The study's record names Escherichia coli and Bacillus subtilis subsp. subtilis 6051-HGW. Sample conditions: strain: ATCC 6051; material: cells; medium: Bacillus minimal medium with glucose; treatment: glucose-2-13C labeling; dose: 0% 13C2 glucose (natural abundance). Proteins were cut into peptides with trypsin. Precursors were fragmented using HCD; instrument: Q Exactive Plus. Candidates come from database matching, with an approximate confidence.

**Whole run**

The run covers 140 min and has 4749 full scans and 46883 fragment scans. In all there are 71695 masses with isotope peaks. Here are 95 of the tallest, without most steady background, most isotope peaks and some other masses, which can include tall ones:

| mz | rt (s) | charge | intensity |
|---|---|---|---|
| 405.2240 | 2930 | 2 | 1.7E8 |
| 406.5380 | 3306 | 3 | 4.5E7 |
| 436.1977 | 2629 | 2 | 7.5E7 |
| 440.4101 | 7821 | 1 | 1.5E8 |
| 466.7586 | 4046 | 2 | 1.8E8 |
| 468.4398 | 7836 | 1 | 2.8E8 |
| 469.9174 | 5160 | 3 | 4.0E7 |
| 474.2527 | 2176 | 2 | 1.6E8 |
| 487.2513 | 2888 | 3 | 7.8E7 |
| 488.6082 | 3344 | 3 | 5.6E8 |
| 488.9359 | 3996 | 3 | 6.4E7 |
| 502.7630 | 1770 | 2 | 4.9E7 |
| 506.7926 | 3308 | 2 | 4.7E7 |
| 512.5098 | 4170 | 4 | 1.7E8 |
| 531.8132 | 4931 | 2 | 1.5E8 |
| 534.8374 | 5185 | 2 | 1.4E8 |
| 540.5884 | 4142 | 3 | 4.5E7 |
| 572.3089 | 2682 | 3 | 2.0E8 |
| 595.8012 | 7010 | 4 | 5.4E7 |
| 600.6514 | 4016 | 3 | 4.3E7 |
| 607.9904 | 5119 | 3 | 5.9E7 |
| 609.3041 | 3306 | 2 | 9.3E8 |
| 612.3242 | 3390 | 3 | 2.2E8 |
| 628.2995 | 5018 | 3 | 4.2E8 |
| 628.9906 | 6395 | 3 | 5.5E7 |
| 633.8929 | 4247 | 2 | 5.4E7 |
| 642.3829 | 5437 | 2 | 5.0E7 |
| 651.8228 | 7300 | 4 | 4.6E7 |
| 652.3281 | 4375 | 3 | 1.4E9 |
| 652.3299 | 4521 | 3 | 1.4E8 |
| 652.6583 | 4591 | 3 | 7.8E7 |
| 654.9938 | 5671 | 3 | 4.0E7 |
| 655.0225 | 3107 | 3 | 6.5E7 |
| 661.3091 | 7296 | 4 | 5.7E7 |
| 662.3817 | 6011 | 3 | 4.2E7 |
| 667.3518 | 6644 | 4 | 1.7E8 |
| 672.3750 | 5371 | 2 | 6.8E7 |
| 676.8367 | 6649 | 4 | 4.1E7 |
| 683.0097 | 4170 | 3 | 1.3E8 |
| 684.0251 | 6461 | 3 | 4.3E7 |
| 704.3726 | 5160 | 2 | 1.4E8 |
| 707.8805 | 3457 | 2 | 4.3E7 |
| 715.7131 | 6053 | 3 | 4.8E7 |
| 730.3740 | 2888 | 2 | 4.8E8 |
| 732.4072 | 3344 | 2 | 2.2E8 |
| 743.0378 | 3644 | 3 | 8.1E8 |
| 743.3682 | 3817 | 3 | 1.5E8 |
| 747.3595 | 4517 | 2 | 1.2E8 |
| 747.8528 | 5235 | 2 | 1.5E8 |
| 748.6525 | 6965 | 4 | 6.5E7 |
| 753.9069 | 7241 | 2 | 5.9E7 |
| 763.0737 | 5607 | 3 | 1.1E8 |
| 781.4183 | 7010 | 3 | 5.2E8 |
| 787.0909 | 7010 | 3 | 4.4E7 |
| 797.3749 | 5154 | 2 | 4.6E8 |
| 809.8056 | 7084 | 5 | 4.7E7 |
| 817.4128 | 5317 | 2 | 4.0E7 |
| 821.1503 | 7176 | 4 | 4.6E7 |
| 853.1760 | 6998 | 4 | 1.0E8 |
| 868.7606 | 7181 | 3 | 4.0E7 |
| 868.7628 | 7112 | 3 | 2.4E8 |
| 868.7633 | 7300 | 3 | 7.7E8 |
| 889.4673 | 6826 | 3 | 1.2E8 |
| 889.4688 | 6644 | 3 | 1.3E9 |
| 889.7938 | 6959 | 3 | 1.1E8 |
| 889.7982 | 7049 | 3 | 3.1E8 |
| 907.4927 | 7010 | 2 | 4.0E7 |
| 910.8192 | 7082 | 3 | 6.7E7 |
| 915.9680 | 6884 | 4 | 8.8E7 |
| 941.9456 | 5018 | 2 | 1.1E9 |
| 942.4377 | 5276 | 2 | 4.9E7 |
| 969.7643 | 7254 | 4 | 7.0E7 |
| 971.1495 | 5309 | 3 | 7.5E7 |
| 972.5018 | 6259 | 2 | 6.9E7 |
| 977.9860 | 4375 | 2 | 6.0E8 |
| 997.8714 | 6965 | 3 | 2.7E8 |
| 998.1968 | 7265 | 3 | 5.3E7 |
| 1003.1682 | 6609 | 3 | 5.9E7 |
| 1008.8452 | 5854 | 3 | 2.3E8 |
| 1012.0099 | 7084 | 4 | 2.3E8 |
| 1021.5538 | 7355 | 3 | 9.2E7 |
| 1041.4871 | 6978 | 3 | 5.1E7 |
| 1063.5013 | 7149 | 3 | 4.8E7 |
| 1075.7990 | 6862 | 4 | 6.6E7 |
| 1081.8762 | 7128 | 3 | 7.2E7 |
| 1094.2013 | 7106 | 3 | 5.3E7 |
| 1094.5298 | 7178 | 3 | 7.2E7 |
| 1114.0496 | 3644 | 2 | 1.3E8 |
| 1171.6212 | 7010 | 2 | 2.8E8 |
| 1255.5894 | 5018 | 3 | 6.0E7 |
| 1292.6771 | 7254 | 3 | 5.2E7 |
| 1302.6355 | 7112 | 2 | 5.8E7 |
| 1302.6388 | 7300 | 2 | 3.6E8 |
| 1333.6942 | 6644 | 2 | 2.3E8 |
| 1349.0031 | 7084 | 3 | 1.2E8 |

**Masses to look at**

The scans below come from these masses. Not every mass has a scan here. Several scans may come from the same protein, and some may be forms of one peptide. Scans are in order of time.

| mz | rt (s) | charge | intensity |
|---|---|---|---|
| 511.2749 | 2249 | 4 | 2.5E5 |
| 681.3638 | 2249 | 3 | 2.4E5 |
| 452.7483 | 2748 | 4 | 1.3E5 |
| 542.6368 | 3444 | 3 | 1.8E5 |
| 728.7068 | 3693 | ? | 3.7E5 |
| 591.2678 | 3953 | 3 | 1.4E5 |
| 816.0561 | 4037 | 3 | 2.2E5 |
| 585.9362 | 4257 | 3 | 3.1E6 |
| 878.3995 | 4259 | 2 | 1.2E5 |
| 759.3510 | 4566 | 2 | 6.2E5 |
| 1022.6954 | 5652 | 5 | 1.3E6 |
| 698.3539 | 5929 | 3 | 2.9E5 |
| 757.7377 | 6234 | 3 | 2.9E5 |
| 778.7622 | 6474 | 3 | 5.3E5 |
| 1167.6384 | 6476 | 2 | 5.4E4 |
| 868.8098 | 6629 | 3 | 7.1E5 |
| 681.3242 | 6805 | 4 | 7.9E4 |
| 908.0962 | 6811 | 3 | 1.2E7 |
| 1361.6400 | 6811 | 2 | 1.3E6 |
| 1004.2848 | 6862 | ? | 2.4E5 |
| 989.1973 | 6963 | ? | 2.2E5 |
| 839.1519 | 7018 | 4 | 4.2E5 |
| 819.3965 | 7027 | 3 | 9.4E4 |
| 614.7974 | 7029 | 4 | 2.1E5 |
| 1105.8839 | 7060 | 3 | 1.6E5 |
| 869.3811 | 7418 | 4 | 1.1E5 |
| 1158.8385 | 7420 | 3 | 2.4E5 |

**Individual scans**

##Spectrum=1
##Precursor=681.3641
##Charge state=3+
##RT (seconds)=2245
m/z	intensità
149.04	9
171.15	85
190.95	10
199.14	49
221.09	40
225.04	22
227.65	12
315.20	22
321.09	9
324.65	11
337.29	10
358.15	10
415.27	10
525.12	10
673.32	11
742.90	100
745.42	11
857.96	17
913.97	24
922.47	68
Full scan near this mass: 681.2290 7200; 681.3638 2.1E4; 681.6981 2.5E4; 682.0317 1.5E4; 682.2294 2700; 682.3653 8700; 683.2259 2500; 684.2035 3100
Top hit: VVETEPGIKGDTASGGTKPAK [fairly confident, 90%]
Interpreted peaks: y16(2+) 742.90; a2 171.15; y19(2+) 922.47; b2 199.14; y3 315.20; y18(2+) 857.96; y8 745.42

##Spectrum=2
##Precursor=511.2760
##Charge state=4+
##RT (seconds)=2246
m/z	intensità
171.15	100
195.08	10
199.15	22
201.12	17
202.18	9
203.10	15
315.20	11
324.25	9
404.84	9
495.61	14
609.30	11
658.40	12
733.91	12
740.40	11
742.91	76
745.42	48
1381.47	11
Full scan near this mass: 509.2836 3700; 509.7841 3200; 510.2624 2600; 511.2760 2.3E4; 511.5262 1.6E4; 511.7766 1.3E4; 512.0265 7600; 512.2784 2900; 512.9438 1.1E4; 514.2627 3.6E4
Same neutral mass as scan 1, at another charge and at about the same time. Recurring here: scan 1's b2, y3, y8 and y16(2+).
Top hit: VVETEPGIKGDTASGGTKPAK [fairly confident, 90%]
Interpreted peaks: a2 171.15; y16(2+) 742.91; y8 745.42; b2 199.15; y6(3+) 201.12; y16(3+) 495.61; y16-H2O(2+) 733.91; y7 658.40; y3 315.20

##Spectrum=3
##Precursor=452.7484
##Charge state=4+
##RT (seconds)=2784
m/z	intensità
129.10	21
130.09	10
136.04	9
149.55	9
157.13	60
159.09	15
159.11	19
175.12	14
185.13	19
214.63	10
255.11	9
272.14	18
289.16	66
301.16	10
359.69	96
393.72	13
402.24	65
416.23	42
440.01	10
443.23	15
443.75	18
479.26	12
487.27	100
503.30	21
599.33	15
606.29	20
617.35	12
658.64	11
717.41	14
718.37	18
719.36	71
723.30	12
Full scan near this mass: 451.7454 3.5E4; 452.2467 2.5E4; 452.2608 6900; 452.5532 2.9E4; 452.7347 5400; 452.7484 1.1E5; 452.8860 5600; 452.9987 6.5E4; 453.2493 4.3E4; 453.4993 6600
Top hit: unknown

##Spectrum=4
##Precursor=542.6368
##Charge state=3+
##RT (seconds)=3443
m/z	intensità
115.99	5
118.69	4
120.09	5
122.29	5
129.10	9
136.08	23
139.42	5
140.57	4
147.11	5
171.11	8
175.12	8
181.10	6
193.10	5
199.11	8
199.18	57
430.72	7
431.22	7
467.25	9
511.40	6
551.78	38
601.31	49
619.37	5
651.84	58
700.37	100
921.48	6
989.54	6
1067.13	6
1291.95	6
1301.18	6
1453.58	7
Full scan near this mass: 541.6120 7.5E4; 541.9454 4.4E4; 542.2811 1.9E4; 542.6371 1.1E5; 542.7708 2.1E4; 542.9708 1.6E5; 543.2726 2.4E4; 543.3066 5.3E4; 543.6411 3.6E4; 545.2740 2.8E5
Top hit: no confident match

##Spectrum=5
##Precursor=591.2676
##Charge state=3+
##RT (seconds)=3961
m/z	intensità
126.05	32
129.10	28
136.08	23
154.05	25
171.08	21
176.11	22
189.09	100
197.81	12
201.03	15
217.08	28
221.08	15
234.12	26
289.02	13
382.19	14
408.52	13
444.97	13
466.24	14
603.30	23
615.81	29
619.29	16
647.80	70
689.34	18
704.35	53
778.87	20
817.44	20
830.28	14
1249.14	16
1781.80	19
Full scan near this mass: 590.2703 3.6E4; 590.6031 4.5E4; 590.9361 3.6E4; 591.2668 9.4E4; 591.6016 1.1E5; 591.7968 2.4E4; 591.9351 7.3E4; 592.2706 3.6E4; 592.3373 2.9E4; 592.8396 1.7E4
Top hit: SENFGC(cam)LM(ox)ITHYQR [confident, 99%]
Interpreted peaks: a2 189.09; y10(2+) 647.80; y5 704.35; b2 217.08; y4 603.30; immonium Y 136.08; y6 817.44; y9(2+) 619.29; y3 466.24

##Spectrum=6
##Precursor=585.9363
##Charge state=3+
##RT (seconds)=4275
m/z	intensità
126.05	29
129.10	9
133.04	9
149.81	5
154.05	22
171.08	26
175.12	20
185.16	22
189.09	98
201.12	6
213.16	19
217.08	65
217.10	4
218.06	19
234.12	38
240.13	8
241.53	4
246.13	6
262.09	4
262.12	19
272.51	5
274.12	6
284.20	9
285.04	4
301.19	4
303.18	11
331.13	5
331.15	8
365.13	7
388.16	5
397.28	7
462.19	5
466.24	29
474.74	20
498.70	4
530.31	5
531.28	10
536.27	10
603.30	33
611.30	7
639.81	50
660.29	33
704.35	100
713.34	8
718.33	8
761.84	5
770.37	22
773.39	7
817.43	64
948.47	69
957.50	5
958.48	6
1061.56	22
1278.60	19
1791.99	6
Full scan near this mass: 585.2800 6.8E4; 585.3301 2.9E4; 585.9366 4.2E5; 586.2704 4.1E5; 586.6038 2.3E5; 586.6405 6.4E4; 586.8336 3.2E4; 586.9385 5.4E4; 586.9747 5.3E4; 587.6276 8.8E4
Against scan 5, the neutral mass is about 15.99 Da lighter. Recurring here: scan 5's b2, y3, y4, y5 and y6. Shifted by that mass, divided by the ion's charge: that scan's y9(2+) to 611.30, y10(2+) to 639.81.
Top hit: SENFGC(cam)LMITHYQR [confident, 99%]
Interpreted peaks: y5 704.35; a2 189.09; y7 948.47; b2 217.08; y6 817.43; y10(2+) 639.81; int. NF-CO 234.12; y4 603.30; y3 466.24; y12(2+) 770.37; y8 1061.56; y7(2+) 474.74; y1 175.12; int. NF 262.12; y10 1278.60; int. GC(cam) 218.06; y2 303.18; y8(2+) 531.28; immonium C(cam) 133.04; int. GC(cam)L 331.15; y11(2+) 713.34; int. FGC(cam) 365.13; y9(2+) 611.30; int. C(cam)L 274.12; int. C(cam)L-CO 246.13; b3 331.13; y12-NH3(2+) 761.84

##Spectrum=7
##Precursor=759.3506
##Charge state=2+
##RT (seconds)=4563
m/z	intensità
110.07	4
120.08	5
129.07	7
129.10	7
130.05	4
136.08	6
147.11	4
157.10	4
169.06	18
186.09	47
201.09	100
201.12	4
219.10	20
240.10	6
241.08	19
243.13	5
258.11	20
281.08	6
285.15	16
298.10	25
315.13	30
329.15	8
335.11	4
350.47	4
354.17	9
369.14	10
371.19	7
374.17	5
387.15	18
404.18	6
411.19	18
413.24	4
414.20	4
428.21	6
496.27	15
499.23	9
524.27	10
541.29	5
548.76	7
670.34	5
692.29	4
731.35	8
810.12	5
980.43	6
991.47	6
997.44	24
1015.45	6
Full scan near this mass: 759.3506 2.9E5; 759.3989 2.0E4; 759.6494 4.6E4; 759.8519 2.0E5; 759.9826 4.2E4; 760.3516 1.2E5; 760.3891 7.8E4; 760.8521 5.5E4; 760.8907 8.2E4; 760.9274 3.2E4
Top hit: QELGIEDETVGQEA [confident, 99%]
Interpreted peaks: y2-H2O 201.09; int. GQ 186.09; int. GQE 315.13; b9-H2O 997.44; y2 219.10; b2 258.11; b2-NH3 241.08; b4-NH3 411.19; y4-NH3 387.15; int. VGQ 285.15; b5-NH3 524.27; b3-NH3 354.17; y3-H2O 329.15; b3 371.19; int. VG-CO 129.10; b9 1015.45; b4 428.21; y4 404.18; b2-H2O 240.10; b5 541.29; int. EL 243.13; b6 670.34; int. VG 157.10; int. VGQE 414.20; int. TV 201.12; int. ELGI 413.24

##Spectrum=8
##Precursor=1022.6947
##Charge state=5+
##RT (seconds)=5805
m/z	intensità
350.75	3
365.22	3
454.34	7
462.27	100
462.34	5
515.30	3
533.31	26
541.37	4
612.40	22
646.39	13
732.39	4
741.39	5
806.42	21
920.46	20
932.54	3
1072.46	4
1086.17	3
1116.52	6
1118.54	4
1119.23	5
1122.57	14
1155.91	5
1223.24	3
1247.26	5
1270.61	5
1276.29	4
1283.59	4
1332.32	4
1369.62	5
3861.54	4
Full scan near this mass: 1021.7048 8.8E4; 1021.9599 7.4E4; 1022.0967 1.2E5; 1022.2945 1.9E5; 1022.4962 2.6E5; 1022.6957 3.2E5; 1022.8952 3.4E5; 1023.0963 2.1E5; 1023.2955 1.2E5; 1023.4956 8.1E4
Top hit: unassigned

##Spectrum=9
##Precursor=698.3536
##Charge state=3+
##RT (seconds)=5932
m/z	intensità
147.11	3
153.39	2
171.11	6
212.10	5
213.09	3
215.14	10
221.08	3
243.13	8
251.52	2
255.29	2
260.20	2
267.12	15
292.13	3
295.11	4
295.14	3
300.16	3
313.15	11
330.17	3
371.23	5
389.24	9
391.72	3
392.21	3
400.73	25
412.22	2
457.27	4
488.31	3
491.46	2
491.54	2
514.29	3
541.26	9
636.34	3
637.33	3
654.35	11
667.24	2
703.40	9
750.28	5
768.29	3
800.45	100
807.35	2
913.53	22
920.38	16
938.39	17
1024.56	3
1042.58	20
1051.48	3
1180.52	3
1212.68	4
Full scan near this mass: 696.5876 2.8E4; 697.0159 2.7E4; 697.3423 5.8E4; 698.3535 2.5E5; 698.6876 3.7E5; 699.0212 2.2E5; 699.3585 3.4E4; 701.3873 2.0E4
Top hit: MYQDETLGIELPNTVELK [confident, 99%]
Interpreted peaks: y7 800.45; y7(2+) 400.73; y8 913.53; y9 1042.58; b8 938.39; b8-H2O 920.38; a2 267.12; int. PNTVEL 654.35; int. PNT 313.15; int. TL 215.14; y6 703.40; int. PNTVE 541.26; y3 389.24; int. IE 243.13; int. LG 171.11; y3-H2O 371.23; int. PN 212.10; b6-H2O 750.28; y8(2+) 457.27; b2 295.11; y11 1212.68; y9-H2O 1024.56; b6 768.29; y1 147.11; b9 1051.48; b10 1180.52; y7-H2O(2+) 391.72; int. GIE 300.16; y7-NH3(2+) 392.21; int. YQ 292.13; y4 488.31; int. PNT-H2O 295.14; y2 260.20; b5 667.24; int. PNTV 412.22

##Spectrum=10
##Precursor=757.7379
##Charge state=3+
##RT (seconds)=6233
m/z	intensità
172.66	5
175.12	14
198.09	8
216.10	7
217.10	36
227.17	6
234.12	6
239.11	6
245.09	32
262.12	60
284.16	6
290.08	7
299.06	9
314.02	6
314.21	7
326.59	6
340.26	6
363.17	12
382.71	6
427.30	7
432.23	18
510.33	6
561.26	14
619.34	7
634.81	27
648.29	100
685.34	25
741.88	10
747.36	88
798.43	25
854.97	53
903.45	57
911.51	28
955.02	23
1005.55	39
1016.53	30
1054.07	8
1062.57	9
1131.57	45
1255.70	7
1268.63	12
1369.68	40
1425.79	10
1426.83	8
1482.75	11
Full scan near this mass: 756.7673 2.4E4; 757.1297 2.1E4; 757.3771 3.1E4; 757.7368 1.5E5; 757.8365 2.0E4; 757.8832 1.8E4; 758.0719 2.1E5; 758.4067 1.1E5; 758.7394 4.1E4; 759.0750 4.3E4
Top hit: FNTSILLITHDLGVVSEAADR [confident, 99%]
Interpreted peaks: y6 648.29; y7 747.36; b2 262.12; y9 903.45; y16(2+) 854.97; y11 1131.57; y13 1369.68; y19(2+) 1005.55; b2-NH3 245.09; y10 1016.53; y17(2+) 911.51; y12(2+) 634.81; y13(2+) 685.34; y15(2+) 798.43; y18(2+) 955.02; y4 432.23; y5 561.26; y1 175.12; b3 363.17; y12 1268.63; y14 1482.75; b13 1425.79; y14(2+) 741.88; y20(2+) 1062.57; y20-NH3(2+) 1054.07; int. NT-H2O 198.09; int. SIL 314.21; b11-H2O(2+) 619.34; int. NT 216.10; a2 234.12; int. TH 239.11; int. IL 227.17; int. ILL 340.26

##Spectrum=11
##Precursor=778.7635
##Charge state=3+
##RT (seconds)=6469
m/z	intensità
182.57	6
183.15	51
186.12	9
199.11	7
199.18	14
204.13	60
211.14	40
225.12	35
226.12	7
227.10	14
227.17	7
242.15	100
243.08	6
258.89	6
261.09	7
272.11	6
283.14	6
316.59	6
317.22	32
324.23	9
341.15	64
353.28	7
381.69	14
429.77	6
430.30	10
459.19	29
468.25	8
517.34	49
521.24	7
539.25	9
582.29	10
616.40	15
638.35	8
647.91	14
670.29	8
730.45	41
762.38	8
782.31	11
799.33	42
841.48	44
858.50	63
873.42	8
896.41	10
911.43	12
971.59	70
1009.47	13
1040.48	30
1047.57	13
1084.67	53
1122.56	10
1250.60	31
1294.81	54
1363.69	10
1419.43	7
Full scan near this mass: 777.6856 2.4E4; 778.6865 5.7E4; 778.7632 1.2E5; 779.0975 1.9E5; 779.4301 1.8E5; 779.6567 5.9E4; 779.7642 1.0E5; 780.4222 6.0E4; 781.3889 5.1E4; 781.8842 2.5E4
Top hit: LQPENPTMEPIILQNVSILGK [confident, 99%]
Interpreted peaks: b2 242.15; y9 971.59; int. PEN 341.15; y8 858.50; y2 204.13; y12 1294.81; y10 1084.67; int. PI-CO 183.15; y5 517.34; y8-NH3 841.48; y7 730.45; int. PI 211.14; b2-NH3 225.12; y3 317.22; b11 1250.60; b9 1040.48; int. PTME 459.19; y6 616.40; int. II-CO 199.18; y12(2+) 647.91; int. PE 227.10; b8 911.43; y4 430.30; b5 582.29; b12 1363.69; int. PII 324.23; int. PENPT 539.25; y2-H2O 186.12; int. PENPTM 670.29; b7-H2O 762.38; b4 468.25; int. ME 261.09; int. PT 199.11; int. QP 226.12; int. II 227.17

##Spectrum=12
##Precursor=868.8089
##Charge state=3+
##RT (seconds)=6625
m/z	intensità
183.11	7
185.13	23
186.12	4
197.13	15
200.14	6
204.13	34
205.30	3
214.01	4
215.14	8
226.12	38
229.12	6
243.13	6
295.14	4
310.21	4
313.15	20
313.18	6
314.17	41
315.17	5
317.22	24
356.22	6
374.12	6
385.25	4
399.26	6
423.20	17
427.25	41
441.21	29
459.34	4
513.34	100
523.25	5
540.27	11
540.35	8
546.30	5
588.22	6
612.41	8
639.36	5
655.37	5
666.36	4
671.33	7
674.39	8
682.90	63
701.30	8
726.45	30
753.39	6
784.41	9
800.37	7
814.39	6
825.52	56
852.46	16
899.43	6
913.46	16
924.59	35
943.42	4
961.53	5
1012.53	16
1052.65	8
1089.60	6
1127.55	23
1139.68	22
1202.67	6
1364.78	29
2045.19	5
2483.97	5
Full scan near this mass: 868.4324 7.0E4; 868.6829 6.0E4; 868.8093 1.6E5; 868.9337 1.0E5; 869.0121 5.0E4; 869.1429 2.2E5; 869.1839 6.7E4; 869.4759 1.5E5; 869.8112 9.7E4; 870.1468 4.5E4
Top hit: AIEILDEEVDIPQSQVVNVPVIGK [confident, 99%]
Interpreted peaks: y5 513.34; y13(2+) 682.90; y8 825.52; b4 427.25; b3 314.17; int. PQ 226.12; y9 924.59; y2 204.13; y7 726.45; int. PQSQ 441.21; y13 1364.78; y3 317.22; b10 1127.55; b2 185.13; y11 1139.68; int. PQS 313.15; b9 1012.53; b8 913.46; int. VP 197.13; b7 784.41; y13-NH3(2+) 674.39; b5 540.35; y10 1052.65; y6 612.41; int. IE-CO 215.14; int. IEI 356.22; int. LD 229.12; y20(2+) 1089.60; y4-NH3 399.26; int. DEE 374.12; int. IE 243.13; b6 655.37; int. SQV 315.17; y2-H2O 186.12; int. PVI 310.21; int. PQS-H2O 295.14

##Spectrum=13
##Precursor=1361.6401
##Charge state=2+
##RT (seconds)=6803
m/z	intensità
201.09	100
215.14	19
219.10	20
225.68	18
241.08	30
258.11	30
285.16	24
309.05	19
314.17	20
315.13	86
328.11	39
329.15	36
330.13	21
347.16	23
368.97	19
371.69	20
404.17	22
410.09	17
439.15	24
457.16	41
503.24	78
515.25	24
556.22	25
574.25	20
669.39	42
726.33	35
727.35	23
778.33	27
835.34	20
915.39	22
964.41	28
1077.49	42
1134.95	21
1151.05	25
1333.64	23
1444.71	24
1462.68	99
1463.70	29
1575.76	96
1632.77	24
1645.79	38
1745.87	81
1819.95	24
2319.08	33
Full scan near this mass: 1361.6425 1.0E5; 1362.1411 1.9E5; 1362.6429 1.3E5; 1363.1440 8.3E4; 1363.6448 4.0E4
Relative to scan 7, the neutral mass is about 1204.58 Da heavier. Shared peaks include scan 7's y2 and y4. Moved by the same mass: scan 7's b2 to 1462.68 (b12 here), b3 to 1575.76 (b13 here), b4 to 1632.77 (b14 here), b5 to 1745.87 (b15 here).
Top hit: LEAEGYDWIKQELGIEDETVGQEA [confident, 99%]
Interpreted peaks: y2-H2O 201.09; b12 1462.68; b13 1575.76; int. GQE 315.13; b15 1745.87; y5 503.24; b9 1077.49; y15 1645.79; y3-H2O 329.15; b20 2319.08; int. QE 258.11; b8 964.41; b7 778.33; b20-H2O(2+) 1151.05; int. VGQ 285.16; b14 1632.77; y3 347.16; b11 1333.64; y4 404.17; y3-NH3 330.13; b3 314.17; y2 219.10; a2 215.14

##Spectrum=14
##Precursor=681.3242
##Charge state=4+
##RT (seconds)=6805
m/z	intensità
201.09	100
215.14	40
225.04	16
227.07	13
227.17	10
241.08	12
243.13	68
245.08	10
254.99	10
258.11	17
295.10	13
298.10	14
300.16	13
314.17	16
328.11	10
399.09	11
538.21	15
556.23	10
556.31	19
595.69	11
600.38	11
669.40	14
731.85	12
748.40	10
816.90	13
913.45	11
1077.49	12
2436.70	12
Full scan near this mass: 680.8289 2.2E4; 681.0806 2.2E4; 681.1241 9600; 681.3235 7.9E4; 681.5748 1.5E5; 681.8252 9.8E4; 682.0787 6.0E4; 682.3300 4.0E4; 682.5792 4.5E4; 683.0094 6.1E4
Top hit: LEAEGYDWIKQELGIEDETVGQEA [tentative, 60%]
Interpreted peaks: y2-H2O 201.09; b2 243.13; a2 215.14; int. QE 258.11; b3 314.17; int. ELG 300.16; b14(2+) 816.90; int. ED-H2O 227.07; b12(2+) 731.85; b9 1077.49; int. ED 245.08

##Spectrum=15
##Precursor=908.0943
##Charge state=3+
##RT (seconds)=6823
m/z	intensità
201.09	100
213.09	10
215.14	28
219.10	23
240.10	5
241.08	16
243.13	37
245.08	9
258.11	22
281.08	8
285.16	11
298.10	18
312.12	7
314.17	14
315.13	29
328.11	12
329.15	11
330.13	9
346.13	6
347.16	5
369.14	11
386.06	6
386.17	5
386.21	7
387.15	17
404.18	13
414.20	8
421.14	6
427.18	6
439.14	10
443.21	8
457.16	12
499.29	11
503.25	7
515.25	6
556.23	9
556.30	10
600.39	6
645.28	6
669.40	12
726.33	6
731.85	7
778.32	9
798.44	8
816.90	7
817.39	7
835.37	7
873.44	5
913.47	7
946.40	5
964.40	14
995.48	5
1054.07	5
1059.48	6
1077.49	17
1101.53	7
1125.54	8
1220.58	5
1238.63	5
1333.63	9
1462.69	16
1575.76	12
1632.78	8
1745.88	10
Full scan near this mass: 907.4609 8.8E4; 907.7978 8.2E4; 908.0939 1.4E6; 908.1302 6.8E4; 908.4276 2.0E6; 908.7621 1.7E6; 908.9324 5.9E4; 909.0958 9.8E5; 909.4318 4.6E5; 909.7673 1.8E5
The same neutral mass as scan 13, in a different charge state and at about the same time. Recurring here: that scan's b12, b13, b14, b15, y2, y3, y4 and y5.
Top hit: LEAEGYDWIKQELGIEDETVGQEA [confident, 99%]
Interpreted peaks: y2-H2O 201.09; b2 243.13; int. GQE 315.13; a2 215.14; y2 219.10; int. QE 258.11; y4-NH3 387.15; b9 1077.49; b12 1462.69; b3 314.17; b8 964.40; y4 404.18; int. DET-H2O 328.11; b13 1575.76; int. VGQ 285.16; int. IKQE 499.29; y3-H2O 329.15; b15 1745.88; int. ED 245.08; y3-NH3 330.13; b11 1333.63; b7 778.32; int. VGQE 414.20; b14 1632.78; b4 443.21; y5 503.25; b19-H2O(2+) 1101.53; b12(2+) 731.85; b14(2+) 816.90; int. KQE 386.21; b6-H2O 645.28; int. DET 346.13; b9-H2O 1059.48; b15(2+) 873.44; b17(2+) 995.48; b8-H2O 946.40; y4-H2O 386.17; int. QE-H2O 240.10; y3 347.16

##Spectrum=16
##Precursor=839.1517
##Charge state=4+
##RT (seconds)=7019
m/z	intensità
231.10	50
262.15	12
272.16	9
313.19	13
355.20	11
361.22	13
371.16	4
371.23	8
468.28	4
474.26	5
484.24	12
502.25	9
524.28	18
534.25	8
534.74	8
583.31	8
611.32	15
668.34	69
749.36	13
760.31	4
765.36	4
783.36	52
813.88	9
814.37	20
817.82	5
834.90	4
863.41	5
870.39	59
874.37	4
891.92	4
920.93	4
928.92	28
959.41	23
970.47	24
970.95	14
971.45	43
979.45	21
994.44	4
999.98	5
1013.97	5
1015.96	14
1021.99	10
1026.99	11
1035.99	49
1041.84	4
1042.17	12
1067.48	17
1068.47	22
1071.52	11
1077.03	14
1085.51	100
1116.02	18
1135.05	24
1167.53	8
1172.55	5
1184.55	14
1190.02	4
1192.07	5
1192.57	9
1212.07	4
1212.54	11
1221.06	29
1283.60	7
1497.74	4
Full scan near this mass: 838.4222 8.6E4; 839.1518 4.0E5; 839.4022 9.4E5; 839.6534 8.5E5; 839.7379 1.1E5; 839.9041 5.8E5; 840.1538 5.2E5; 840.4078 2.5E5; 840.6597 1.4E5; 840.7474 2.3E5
Top hit: TETGLVVNVPFFVNEGDTLVVNTSDGSYVSR plus a potassium ion in place of a proton (+37.956 Da), site not determined [tentative, 40%]
Interpreted peaks: y6 668.34; y8 870.39; y7 783.36; b2 231.10; y9 971.45; y22(2+) 1221.06; y10-NH3 1068.47; y4 524.28; y10-H2O 1067.48; y5 611.32; y11 1184.55; int. VVN 313.19; y3 361.22; y2 262.15; b5-H2O 484.24; y22-NH3(2+) 1212.54; int. TGL 272.16; b5 502.25; y10-NH3(2+) 534.74; int. TGLV 371.23; b6-H2O 583.31; y10-H2O(2+) 534.25; y11-NH3 1167.53; a5 474.26; y14 1497.74; precursor-NH3(4+) 834.90; y7-H2O 765.36; b4-H2O 371.16

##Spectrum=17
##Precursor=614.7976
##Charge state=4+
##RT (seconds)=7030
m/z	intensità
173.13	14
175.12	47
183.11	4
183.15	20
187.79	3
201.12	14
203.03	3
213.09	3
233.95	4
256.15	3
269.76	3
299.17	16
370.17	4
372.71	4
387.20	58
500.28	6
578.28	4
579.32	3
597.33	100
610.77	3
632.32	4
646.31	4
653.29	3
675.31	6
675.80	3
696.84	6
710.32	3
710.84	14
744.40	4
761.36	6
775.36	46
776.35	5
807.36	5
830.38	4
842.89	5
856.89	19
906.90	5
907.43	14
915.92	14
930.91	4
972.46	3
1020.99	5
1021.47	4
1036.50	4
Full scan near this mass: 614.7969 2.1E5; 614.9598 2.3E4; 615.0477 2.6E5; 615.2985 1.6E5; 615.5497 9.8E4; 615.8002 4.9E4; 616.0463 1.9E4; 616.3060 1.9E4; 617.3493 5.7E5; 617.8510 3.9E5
Top hit: VTAGSPITAVENIEEYFPLPDR + a calcium ion in place of two protons (+37.947 Da) (site open) [fairly confident, 90%]
Interpreted peaks: y5 597.33; y3 387.20; y1 175.12; y5(2+) 299.17; b2 201.12; a2 173.13; y4 500.28; y11(2+) 696.84; y15-H2O(2+) 906.90; y17(2+) 1020.99; y6(2+) 372.71; y3-NH3 370.17; y8 1036.50; b2-H2O 183.11; y6 744.40; y5-H2O 579.32; y16(2+) 972.46; int. PD 213.09

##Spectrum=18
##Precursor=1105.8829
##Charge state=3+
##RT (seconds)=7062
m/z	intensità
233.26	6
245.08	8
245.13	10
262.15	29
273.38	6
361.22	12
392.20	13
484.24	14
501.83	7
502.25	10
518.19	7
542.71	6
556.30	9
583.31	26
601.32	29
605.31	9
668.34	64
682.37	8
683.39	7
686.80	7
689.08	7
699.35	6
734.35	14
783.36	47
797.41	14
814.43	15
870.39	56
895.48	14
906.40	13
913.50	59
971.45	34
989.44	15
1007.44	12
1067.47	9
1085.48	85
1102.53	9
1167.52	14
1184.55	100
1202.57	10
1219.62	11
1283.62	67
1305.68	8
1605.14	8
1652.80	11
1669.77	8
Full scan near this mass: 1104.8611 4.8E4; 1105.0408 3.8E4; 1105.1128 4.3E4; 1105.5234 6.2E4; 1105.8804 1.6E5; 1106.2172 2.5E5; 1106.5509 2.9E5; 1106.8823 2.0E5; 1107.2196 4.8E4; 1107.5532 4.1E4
Top hit: TETGLVVNVPFFVNEGDTLVVNTSDGSYVSR [fairly confident, 90%]
Interpreted peaks: y11 1184.55; y10 1085.48; y12 1283.62; y6 668.34; b9 913.50; y8 870.39; y7 783.36; y9 971.45; y2 262.15; b6 601.32; b6-H2O 583.31; b8 814.43; int. PFFVNE 734.35; y11-NH3 1167.52; b9-H2O 895.48; b5-H2O 484.24; int. PFF 392.20; y3 361.22; y2-NH3 245.13; b5 502.25; y10-H2O 1067.47; int. PFFVN 605.31; b7-H2O 682.37

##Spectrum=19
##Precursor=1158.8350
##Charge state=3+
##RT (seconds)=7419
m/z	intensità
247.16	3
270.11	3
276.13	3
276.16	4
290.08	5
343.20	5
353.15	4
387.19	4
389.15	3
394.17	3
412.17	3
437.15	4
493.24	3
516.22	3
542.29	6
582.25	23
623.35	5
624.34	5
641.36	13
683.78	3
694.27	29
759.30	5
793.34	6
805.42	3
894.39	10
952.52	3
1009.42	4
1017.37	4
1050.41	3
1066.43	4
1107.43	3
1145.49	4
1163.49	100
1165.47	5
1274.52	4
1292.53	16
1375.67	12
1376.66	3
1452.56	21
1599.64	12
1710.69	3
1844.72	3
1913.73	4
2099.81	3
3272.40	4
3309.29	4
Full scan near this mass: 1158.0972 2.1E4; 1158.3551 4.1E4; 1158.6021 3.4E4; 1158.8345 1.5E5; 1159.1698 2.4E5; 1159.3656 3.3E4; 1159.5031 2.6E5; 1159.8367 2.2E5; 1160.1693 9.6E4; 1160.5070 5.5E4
Top hit: GTALQAVFQEMQAWADQFC(cam)EPGDTVC(cam)EEEK [confident, 99%]
Interpreted peaks: y10 1163.49; y5 694.27; y10(2+) 582.25; y12 1452.56; y11 1292.53; b7 641.36; b13 1375.67; y13 1599.64; y7 894.39; b6 542.29; y6 793.34; int. C(cam)E 290.08; b7-H2O 623.35; b4 343.20; b7-NH3 624.34; y8 1009.42; y2 276.16; y3-H2O 387.19; y10-H2O 1145.49; int. FC(cam)E 437.15; y16 1913.73; y9 1066.43; y11-H2O 1274.52; y17 2099.81; int. QEM 389.15; y14-NH3 1710.69; y17(2+) 1050.41; y4-H2O 516.22; int. PGD 270.11

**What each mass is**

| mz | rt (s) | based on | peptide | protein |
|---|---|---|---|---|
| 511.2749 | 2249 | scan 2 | VVETEPGIKGDTASGGTKPAK | efp |
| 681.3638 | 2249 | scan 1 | VVETEPGIKGDTASGGTKPAK | efp |
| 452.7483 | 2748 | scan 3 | unlabelled | - |
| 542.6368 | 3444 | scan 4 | unlabelled | - |
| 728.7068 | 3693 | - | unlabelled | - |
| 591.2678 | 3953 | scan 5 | SENFGC(cam)LM(ox)ITHYQR | sufC |
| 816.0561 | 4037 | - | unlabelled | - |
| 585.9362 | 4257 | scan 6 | SENFGC(cam)LMITHYQR | sufC |
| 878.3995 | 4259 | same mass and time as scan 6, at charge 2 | SENFGC(cam)LMITHYQR | sufC |
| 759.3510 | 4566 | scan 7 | QELGIEDETVGQEA | sufC |
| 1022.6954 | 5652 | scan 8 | unlabelled | - |
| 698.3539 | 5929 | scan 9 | MYQDETLGIELPNTVELK | efp |
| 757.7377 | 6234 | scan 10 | FNTSILLITHDLGVVSEAADR | appD |
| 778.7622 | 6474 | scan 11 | LQPENPTMEPIILQNVSILGK | lexA |
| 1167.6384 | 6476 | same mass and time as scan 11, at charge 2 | LQPENPTMEPIILQNVSILGK | lexA |
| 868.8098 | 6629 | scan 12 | AIEILDEEVDIPQSQVVNVPVIGK | lexA |
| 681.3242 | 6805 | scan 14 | LEAEGYDWIKQELGIEDETVGQEA (uncertain) | sufC, if the peptide is right |
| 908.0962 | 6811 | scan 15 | LEAEGYDWIKQELGIEDETVGQEA | sufC |
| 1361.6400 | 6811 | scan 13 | LEAEGYDWIKQELGIEDETVGQEA | sufC |
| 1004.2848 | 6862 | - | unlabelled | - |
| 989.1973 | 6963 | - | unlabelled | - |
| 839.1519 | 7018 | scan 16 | TETGLVVNVPFFVNEGDTLVVNTSDGSYVSR plus a potassium ion in place of a proton (+37.956 Da), site not determined (only a guess) | efp, if the peptide is right |
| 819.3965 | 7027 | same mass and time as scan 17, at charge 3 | VTAGSPITAVENIEEYFPLPDR with a calcium ion in place of two protons (+37.947 Da) (unlocalised) | lexA |
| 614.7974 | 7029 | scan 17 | VTAGSPITAVENIEEYFPLPDR, carrying a calcium ion in place of two protons (+37.947 Da) at an undetermined site | lexA |
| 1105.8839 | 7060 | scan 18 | TETGLVVNVPFFVNEGDTLVVNTSDGSYVSR | efp |
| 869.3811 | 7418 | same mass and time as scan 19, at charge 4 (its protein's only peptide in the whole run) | GTALQAVFQEMQAWADQFC(cam)EPGDTVC(cam)EEEK | yodB (rests on one peptide) |
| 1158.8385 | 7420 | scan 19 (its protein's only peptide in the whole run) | GTALQAVFQEMQAWADQFC(cam)EPGDTVC(cam)EEEK | yodB (rests on one peptide) |

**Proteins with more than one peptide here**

- Scans 1, 2, 9 and 18: 3 peptides of Elongation factor P (efp, P49778). These scans cover residues 115-184 of its 185 residues. Scan 16 may belong here too.
- Scans 5, 6, 7, 13 and 15: 3 peptides of Vegetative protein 296 (sufC, P80866). These scans cover residues 195-208 and 238-261 of its 261 residues. Scan 14 may belong here too.
- Scans 11, 12 and 17: 3 peptides of LexA repressor (lexA, P31080). These scans cover residues 65-110 and 176-196 of its 205 residues.